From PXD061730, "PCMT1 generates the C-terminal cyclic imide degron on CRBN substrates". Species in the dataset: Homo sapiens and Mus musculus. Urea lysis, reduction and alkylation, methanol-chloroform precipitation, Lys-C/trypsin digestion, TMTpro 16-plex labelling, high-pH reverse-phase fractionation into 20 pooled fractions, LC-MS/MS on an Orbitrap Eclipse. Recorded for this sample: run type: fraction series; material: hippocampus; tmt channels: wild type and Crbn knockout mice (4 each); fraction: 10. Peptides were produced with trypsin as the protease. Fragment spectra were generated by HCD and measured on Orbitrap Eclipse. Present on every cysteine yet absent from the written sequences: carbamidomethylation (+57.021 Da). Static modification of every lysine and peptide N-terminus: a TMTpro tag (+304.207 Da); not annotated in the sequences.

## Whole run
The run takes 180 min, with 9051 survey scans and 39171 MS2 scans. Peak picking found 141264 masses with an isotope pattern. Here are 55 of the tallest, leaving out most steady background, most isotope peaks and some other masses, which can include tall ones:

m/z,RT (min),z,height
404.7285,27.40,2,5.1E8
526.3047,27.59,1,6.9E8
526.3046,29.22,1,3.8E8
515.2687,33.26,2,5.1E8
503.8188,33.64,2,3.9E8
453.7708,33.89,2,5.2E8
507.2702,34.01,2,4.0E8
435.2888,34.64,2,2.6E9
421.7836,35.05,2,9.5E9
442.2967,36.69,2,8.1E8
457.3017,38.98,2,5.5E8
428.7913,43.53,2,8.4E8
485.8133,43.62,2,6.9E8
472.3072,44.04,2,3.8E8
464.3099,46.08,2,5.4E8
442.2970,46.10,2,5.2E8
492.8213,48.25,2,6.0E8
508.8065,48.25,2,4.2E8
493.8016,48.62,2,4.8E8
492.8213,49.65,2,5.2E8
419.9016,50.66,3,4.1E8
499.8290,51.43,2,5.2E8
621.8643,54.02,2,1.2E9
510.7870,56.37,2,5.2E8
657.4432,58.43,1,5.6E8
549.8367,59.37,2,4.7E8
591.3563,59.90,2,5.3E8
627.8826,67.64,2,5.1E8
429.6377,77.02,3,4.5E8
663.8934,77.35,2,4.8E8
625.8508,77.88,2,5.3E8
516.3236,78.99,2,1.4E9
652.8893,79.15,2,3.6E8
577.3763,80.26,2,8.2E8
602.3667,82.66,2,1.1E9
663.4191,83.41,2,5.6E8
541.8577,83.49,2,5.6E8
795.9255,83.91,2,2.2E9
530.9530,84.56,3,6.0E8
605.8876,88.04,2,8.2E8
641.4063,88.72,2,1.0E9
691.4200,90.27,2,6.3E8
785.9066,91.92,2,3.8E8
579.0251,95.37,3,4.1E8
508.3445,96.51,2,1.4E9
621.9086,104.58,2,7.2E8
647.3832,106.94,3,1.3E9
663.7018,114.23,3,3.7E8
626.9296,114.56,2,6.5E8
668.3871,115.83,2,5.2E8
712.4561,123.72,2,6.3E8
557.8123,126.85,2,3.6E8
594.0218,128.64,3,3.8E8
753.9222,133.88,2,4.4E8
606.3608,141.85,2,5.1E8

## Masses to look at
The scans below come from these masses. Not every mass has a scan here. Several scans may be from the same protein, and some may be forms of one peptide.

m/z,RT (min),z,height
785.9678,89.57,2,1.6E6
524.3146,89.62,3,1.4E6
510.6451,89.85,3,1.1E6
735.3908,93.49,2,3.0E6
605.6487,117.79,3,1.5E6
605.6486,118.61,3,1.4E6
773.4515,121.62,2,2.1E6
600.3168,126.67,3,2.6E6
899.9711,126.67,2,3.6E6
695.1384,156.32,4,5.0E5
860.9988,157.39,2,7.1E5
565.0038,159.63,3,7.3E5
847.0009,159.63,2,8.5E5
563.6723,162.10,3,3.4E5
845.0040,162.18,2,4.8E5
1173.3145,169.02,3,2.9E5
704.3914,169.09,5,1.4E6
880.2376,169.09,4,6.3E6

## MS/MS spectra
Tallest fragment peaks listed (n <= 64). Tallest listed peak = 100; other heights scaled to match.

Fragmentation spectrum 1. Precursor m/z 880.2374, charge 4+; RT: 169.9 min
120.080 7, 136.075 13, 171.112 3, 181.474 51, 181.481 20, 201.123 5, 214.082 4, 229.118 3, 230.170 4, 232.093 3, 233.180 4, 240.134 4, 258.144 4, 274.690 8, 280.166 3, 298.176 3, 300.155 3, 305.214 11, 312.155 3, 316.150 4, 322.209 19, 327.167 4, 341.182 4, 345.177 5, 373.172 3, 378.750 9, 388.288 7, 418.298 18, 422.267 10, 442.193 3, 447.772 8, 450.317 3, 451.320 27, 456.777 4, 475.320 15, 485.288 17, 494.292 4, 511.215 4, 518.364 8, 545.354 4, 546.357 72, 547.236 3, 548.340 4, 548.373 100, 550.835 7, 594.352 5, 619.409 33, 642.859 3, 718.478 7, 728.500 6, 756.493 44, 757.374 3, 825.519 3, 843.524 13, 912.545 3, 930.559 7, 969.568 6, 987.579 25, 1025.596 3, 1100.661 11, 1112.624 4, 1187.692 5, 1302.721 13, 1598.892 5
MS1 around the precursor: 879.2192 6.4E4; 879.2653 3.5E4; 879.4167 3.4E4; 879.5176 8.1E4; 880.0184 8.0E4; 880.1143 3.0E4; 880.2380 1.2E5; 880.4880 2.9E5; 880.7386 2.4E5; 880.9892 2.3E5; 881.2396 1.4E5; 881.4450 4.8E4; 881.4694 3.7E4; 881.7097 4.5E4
Top hit: LGAPISSGLSDLFDLTSGVGTLSGSYVAPK (0.99)
Ions assigned:
ion	m/z
imm F	120.080
imm Y	136.075
internal-GL	171.112
internal-IS	201.123
internal-SSG-H2O	214.082
internal-DL	229.118
internal-SSG	232.093
internal-SGL-H2O	240.134
internal-SGL	258.144
y2++	274.690
internal-PIS-H2O	280.166
internal-PIS	298.176
intact tag	305.214
internal-LSD	316.150
internal-ISSG	345.177
internal-GLSD	373.172
b1	418.298
y1	451.320
b2	475.320
a3	518.364
b3	546.357
y2	548.373
y3	619.409
y4	718.478
a5	728.500
b5	756.493
b6-H2O	825.519
b6	843.524
b7-H2O	912.545
b7	930.559
b8-H2O	969.568
b8	987.579
y7	1025.596
b9	1100.661
y8	1112.624
b10	1187.692
b11	1302.721

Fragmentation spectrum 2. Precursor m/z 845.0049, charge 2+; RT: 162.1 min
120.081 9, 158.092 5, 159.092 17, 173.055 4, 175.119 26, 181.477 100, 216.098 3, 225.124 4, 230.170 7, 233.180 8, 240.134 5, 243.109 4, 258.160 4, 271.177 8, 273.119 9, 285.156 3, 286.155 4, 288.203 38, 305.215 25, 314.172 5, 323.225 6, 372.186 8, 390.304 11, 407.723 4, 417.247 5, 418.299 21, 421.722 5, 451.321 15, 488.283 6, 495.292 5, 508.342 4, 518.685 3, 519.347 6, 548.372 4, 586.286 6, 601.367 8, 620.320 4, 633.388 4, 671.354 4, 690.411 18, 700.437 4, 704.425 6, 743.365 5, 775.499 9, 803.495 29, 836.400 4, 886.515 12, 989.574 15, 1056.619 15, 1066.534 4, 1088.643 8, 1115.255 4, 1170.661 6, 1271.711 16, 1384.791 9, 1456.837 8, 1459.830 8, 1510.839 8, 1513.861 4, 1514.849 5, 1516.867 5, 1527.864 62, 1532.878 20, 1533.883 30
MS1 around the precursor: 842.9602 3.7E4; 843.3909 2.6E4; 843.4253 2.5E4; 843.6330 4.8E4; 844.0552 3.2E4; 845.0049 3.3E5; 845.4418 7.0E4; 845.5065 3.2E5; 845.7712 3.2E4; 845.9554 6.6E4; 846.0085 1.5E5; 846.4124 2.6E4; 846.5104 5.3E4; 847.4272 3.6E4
Top hit: LTNGIWVLAELR (0.99)
Ions assigned:
ion	m/z
y1-NH3	158.092
imm W	159.092
y1	175.119
y2-NH3	271.177
internal-TNG	273.119
internal-NGI	285.156
y2	288.203
intact tag	305.215
internal-LAE	314.172
a1	390.304
y3	417.247
b1	418.299
y4	488.283
b2	519.347
y5	601.367
b3	633.388
b4	690.411
y6	700.437
a5	775.499
b5	803.495
y7	886.515
b6	989.574
y9	1056.619
b7	1088.643
y10	1170.661
y11	1271.711
b10-NH3	1384.791

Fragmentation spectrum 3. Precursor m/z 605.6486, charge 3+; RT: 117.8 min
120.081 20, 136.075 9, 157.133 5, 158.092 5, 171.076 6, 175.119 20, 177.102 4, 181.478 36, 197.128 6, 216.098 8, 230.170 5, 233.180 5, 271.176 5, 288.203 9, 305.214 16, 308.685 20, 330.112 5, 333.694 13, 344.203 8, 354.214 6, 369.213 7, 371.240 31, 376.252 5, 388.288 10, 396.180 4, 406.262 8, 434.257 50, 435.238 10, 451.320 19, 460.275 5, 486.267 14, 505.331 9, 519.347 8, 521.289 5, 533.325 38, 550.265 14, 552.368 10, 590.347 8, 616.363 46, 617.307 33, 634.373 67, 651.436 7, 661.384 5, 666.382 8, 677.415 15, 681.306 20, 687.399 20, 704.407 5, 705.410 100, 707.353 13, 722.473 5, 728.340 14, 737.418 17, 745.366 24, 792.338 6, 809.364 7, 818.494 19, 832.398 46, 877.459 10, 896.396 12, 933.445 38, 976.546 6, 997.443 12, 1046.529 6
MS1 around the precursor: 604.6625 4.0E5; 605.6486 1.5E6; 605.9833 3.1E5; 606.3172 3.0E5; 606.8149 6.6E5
Top hit: EVTALTSQMDM(ox)LR (0.99)
Ions assigned:
ion	m/z
y1-NH3	158.092
y1	175.119
internal-SQ	216.098
y2-NH3	271.176
y2	288.203
intact tag	305.214
y3-CH4SO	371.240
y6-H2O++	396.180
a1	406.262
b1	434.257
y3	435.238
y4-CH4SO	486.267
a2	505.331
b2	533.325
y4	550.265
b3-H2O	616.363
y5-CH4SO	617.307
b3	634.373
a4	677.415
y5	681.306
b4-H2O	687.399
b4	705.410
y6-CH4SO	745.366
y6-NH3	792.338
y6	809.364
b5	818.494
y7-CH4SO	832.398
y7	896.396
y8-CH4SO	933.445
y8	997.443
y9-CH4SO	1046.529

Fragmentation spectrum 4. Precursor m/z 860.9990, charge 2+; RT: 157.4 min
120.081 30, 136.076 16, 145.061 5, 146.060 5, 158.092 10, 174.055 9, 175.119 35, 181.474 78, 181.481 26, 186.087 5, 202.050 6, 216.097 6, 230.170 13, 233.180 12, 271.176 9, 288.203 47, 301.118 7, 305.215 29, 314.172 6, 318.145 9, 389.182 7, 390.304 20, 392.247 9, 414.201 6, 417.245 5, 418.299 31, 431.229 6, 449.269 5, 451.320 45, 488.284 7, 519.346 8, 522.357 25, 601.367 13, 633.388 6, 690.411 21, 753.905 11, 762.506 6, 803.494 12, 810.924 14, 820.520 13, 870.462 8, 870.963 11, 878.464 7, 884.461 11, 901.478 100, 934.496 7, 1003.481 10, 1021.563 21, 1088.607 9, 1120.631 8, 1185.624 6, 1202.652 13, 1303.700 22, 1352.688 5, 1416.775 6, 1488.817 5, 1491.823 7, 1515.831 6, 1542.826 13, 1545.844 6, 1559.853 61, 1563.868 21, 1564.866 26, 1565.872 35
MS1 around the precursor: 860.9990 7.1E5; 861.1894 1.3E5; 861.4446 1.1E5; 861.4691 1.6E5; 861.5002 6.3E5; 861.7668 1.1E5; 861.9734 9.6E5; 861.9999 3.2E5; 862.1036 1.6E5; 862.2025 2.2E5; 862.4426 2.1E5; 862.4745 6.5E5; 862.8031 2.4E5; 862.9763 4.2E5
Against scan 2, the neutral mass is about 31.99 Da heavier. The peaks in common include that scan's b3, b4, b5, y1, y2, y3, y4 and y5. Moved by the same mass: that scan's b6 to 1021.563, b7 to 1120.631, y9 to 1088.607, y10 to 1202.652, y11 to 1303.700.
Top hit: LTNGIW(diox)VLAELR (0.90)
Ions assigned:
ion	m/z
y1-NH3	158.092
y1	175.119
y2-NH3	271.176
y2	288.203
intact tag	305.215
internal-LAE	314.172
internal-GIW(diox)	389.182
a1	390.304
y3	417.245
b1	418.299
internal-IW(diox)V	431.229
y4	488.284
b2	519.346
y5	601.367
b3	633.388
b4	690.411
b5	803.494
y7-NH3	901.478
b6	1021.563
y9	1088.607
b7	1120.631
y10-NH3	1185.624
y10	1202.652
y11	1303.700
b10-NH3	1416.775

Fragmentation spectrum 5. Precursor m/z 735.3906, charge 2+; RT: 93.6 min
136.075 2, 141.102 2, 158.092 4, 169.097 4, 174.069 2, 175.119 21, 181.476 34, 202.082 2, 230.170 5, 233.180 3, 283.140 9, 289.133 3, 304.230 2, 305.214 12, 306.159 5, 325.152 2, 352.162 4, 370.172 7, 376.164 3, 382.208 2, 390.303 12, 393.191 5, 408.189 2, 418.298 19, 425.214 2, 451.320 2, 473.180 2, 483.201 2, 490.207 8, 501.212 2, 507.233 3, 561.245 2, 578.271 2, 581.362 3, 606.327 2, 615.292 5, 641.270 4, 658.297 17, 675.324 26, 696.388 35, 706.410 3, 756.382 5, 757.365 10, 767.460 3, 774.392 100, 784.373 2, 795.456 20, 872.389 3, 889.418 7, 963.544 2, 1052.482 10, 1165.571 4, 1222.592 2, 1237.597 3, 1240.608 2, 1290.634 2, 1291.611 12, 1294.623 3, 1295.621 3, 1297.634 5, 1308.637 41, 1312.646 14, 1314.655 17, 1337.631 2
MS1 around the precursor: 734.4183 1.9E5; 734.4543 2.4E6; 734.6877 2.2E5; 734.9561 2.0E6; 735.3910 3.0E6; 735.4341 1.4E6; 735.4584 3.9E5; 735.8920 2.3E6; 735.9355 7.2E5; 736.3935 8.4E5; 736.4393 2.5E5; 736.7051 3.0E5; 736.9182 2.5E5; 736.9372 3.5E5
Top hit: LYDVPANSMR (0.99)
Ions assigned:
ion	m/z
imm Y	136.075
internal-PA-CO	141.102
y1-NH3	158.092
internal-PA	169.097
y1	175.119
internal-NS	202.082
internal-PAN	283.140
y2-NH3	289.133
intact tag	305.214
y2	306.159
internal-PANS	370.172
y3-NH3	376.164
internal-VPAN	382.208
a1	390.303
y3	393.191
b1	418.298
y4-NH3	490.207
internal-PANSM	501.212
y4	507.233
y5-NH3	561.245
y5	578.271
b2	581.362
y6-NH3	658.297
y6	675.324
b3	696.388
y7-H2O	756.382
y7-NH3	757.365
a4	767.460
y7	774.392
b4	795.456
y8-NH3	872.389
y8	889.418
b6	963.544
y9	1052.482

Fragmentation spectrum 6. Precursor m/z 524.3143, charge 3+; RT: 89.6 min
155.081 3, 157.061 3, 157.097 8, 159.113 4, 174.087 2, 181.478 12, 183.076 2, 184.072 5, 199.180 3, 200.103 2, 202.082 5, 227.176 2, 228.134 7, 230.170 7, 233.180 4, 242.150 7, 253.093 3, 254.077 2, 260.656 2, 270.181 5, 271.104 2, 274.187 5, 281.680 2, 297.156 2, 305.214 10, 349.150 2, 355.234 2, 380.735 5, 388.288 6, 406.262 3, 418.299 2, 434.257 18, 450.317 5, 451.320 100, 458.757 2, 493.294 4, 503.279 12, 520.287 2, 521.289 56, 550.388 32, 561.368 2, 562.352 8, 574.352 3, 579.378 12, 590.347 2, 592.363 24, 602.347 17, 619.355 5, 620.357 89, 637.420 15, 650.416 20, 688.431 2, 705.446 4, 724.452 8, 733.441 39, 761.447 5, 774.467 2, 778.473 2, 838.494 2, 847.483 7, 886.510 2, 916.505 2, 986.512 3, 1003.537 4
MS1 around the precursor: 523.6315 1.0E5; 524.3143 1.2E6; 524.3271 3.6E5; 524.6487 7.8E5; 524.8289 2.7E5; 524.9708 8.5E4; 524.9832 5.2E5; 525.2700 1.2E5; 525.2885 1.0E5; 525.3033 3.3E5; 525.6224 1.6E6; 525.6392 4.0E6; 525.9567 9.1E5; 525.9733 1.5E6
Top hit: ESVLNSSVK (0.99)
Ions assigned:
ion	m/z
internal-NS-CO	174.087
internal-NS-H2O	184.072
internal-NS	202.082
internal-LN	228.134
intact tag	305.214
a1	406.262
b1	434.257
y1	451.320
a2	493.294
b2-H2O	503.279
b2	521.289
y2	550.388
a3	592.363
b3-H2O	602.347
b3	620.357
y3	637.420
a4	705.446
y4	724.452
b4	733.441
y5	838.494
b5	847.483
b6-H2O	916.505
b7-H2O	1003.537

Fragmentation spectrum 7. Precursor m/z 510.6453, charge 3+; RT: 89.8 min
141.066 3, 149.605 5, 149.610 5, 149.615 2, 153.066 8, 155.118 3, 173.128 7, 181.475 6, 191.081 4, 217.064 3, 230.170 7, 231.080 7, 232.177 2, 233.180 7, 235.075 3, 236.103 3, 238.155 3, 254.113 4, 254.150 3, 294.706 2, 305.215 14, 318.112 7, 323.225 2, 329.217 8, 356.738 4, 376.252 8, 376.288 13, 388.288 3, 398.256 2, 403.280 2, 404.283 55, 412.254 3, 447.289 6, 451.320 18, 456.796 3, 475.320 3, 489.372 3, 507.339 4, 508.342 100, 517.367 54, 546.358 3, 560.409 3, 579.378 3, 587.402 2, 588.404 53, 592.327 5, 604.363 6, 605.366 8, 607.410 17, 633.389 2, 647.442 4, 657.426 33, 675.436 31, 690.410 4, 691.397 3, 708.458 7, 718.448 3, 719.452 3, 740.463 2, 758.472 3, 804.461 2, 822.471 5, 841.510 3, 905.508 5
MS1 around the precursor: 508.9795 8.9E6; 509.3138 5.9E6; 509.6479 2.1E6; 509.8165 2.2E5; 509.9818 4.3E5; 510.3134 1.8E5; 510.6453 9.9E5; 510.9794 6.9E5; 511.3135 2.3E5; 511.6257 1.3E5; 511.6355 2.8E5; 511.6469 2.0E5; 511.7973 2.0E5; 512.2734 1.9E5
Top hit: VIASM(ox)TVGK (0.99)
Ions assigned:
ion	m/z
internal-SM(ox)-H2O	217.064
internal-SM(ox)	235.075
intact tag	305.215
a1	376.288
b1	404.283
y1	451.320
a2	489.372
y2	508.342
b2	517.367
a3	560.409
b3	588.404
y3	607.410
a4	647.442
b4-H2O	657.426
b4	675.436
y4	708.458
b5-CH4SO	758.472
b5-H2O	804.461
b5	822.471
b6-H2O	905.508

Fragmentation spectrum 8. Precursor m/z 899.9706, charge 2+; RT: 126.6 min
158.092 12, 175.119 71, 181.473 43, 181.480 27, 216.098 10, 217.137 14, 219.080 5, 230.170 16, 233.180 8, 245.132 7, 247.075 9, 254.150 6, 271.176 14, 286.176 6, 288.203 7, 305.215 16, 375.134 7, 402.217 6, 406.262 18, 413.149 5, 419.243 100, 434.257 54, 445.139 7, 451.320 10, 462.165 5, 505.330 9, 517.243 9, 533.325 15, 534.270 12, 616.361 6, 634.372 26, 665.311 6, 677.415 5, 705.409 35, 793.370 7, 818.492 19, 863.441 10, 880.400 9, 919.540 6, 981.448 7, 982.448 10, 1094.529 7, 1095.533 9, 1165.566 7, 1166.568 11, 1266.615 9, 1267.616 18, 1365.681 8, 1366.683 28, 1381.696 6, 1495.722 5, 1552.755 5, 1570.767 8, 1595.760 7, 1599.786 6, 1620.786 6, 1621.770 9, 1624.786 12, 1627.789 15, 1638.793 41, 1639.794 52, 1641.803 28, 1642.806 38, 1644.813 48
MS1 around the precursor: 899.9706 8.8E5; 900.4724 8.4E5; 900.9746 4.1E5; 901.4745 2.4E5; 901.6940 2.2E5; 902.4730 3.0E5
Compared with scan 3, the neutral mass is about 16.00 Da lighter. The peaks in common include scan 3's b1, b2, b3, b4, b5, y1 and y2. Shifted by that mass: scan 3's y3 to 419.243, y4 to 534.270, y5 to 665.311, y6 to 793.370, y7 to 880.400.
Top hit: EVTALTSQMDMLR (0.99)
Ions assigned:
ion	m/z
y1-NH3	158.092
y1	175.119
internal-SQ	216.098
internal-ML-CO	217.137
internal-MD-CO	219.080
internal-ML	245.132
internal-MD	247.075
y2-NH3	271.176
internal-TAL	286.176
y2	288.203
intact tag	305.215
internal-QMD	375.134
y3-NH3	402.217
a1	406.262
y3	419.243
b1	434.257
internal-SQMD	462.165
a2	505.330
y4-NH3	517.243
b2	533.325
y4	534.270
b3-H2O	616.361
b3	634.372
y5	665.311
a4	677.415
b4	705.409
y6	793.370
b5	818.492
y7	880.400
b6	919.540
y8	981.448
y9	1094.529
y9 isotope	1095.533
y10	1165.566
y11	1266.615
y12	1365.681

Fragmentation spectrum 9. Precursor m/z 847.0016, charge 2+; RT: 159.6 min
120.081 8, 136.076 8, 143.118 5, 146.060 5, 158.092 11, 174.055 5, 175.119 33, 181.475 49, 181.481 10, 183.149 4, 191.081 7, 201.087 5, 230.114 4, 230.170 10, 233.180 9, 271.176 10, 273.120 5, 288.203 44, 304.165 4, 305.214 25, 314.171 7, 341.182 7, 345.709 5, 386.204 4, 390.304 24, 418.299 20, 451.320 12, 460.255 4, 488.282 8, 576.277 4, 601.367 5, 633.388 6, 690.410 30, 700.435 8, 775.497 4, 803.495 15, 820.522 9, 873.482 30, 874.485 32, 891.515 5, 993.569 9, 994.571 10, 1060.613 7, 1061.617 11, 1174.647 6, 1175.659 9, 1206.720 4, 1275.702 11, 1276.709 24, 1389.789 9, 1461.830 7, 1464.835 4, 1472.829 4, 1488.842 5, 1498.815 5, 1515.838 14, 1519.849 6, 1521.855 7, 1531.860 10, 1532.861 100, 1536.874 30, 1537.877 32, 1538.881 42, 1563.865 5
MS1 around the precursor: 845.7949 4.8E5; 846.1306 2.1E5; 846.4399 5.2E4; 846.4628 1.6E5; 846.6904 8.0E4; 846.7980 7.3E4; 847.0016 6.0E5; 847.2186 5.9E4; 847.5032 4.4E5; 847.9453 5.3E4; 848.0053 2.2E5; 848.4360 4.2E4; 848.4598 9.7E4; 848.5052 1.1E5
Compared with scan 2, this peptide measures about 3.99 Da heavier. The peaks in common include scan 2's b3, b4, b5, y1, y2, y4, y5 and y6. Shifted by that mass: scan 2's b6 to 993.569, y9 to 1060.613, y10 to 1174.647, y11 to 1275.702.
Top hit: LTNGIW(kyn)VLAELR (0.90)
Ions assigned:
ion	m/z
y1-NH3	158.092
y1	175.119
y2-NH3	271.176
internal-TNG	273.120
y2	288.203
intact tag	305.214
internal-LAE	314.171
internal-TNGI	386.204
a1	390.304
b1	418.299
internal-GIW(kyn)V	460.255
y4	488.282
y5	601.367
b3	633.388
b4	690.410
y6	700.435
a5	775.497
b5	803.495
y7-NH3	873.482
y7-NH3 isotope	874.485
b6	993.569
b6 isotope	994.571
y9	1060.613
y10	1174.647
y11	1275.702

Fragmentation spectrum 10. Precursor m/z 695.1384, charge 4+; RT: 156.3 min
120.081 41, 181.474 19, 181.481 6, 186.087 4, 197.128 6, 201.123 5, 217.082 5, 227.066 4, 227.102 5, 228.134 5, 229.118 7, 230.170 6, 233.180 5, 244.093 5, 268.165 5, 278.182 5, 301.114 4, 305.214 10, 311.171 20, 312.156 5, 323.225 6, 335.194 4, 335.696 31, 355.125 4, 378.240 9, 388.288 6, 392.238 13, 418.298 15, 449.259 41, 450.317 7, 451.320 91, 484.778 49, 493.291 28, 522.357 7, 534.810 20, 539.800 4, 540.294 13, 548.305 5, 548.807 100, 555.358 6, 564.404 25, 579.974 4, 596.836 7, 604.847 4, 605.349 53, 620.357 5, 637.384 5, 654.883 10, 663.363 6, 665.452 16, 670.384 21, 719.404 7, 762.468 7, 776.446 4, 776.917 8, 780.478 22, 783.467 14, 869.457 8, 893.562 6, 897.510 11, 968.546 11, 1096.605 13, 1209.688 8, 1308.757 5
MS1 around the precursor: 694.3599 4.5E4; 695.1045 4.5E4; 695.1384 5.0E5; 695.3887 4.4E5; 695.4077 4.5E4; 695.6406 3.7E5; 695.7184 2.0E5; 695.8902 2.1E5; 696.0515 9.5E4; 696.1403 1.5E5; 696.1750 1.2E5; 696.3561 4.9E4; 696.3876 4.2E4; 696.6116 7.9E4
Top hit: LHDINAQLVEDQGFLDTLK (0.99)
Ions assigned:
ion	m/z
imm F	120.081
internal-NA	186.087
internal-DI-CO	201.123
internal-DT	217.082
internal-IN	228.134
internal-DI	229.118
internal-DQ	244.093
b2++	278.182
internal-DQG	301.114
intact tag	305.214
b3++	335.696
b4++	392.238
b1	418.298
b5++	449.259
y1	451.320
b6++	484.778
b7-H2O++	539.800
b7-NH3++	540.294
b7++	548.807
b2	555.358
y2	564.404
b8-NH3++	596.836
y8-NH3++	604.847
b8++	605.349
b9++	654.883
y3	665.452
b3	670.384
b10++	719.404
y4-H2O	762.468
b11++	776.917
y4	780.478
b4	783.467
b13++	869.457
y5	893.562
b5	897.510
b6	968.546
b7	1096.605
b8	1209.688
b9	1308.757

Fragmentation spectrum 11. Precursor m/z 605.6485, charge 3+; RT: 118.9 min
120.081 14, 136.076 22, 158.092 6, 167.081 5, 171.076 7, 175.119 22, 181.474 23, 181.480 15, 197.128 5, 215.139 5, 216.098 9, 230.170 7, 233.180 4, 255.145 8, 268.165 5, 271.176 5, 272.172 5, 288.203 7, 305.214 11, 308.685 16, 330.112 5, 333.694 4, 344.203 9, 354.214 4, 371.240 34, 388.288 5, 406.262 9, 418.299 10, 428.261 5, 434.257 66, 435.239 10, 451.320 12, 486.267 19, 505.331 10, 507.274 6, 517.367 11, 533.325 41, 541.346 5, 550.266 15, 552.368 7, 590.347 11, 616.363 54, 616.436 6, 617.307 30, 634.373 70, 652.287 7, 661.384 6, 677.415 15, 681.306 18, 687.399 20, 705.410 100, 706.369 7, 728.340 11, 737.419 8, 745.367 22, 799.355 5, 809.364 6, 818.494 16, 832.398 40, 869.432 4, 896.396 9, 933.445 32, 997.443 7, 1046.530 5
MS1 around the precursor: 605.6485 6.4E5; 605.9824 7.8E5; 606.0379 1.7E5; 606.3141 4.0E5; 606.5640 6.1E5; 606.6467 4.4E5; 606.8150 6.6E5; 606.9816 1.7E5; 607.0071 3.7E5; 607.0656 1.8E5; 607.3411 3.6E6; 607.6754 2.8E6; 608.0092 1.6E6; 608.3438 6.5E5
Same precursor as scan 3. Recurring here: that scan's y1, y2, y3, y4, y5, y6, y7 and y8.
Top hit: EVTALTSQMDM(ox)LR (0.99)
Ions assigned:
ion	m/z
y1-NH3	158.092
y1	175.119
internal-LT-H2O	197.128
internal-LT	215.139
internal-SQ	216.098
y2-NH3	271.176
y2	288.203
intact tag	305.214
y3-CH4SO	371.240
a1	406.262
b1	434.257
y3	435.239
y4-CH4SO	486.267
a2	505.331
b2	533.325
y4	550.266
b3-H2O	616.363
y5-CH4SO	617.307
b3	634.373
a4	677.415
y5	681.306
b4-H2O	687.399
b4	705.410
y6-CH4SO	745.367
y6	809.364
b5	818.494
y7-CH4SO	832.398
y7	896.396
y8-CH4SO	933.445
y8	997.443
y9-CH4SO	1046.530

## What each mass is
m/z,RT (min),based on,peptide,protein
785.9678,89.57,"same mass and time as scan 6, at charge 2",ESVLNSSVK,Clip2
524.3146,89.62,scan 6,ESVLNSSVK,Clip2
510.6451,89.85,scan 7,VIASM(ox)TVGK,Ap1b1
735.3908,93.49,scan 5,LYDVPANSMR,Bub3
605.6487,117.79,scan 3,EVTALTSQMDM(ox)LR,Clip2
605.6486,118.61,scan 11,EVTALTSQMDM(ox)LR,Clip2
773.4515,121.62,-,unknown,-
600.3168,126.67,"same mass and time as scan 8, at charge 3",EVTALTSQMDMLR,Clip2
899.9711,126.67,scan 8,EVTALTSQMDMLR,Clip2
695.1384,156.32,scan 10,LHDINAQLVEDQGFLDTLK,Ap1b1
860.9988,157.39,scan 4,LTNGIW(diox)VLAELR,Ap1b1
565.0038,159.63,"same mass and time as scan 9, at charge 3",LTNGIW(kyn)VLAELR,Ap1b1
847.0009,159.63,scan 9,LTNGIW(kyn)VLAELR,Ap1b1
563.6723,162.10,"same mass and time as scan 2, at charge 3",LTNGIWVLAELR,Ap1b1
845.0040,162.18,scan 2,LTNGIWVLAELR,Ap1b1
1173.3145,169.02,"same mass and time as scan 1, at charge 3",LGAPISSGLSDLFDLTSGVGTLSGSYVAPK,Ap1b1
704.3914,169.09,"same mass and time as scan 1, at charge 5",LGAPISSGLSDLFDLTSGVGTLSGSYVAPK,Ap1b1
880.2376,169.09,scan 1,LGAPISSGLSDLFDLTSGVGTLSGSYVAPK,Ap1b1

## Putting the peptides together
- Scans 1, 2, 4, 7, 9 and 10: 4 peptides of AP-1 complex subunit beta-1 (Ap1b1, O35643). These scans cover residues 37-45, 148-166, 688-717 and 899-910 of its 943 residues.
- Scans 3, 6, 8 and 11: 2 peptides of CAP-Gly domain-containing linker protein 2 (Clip2, Q9Z0H8). These scans cover residues 190-198 and 839-851 of its 1047 residues.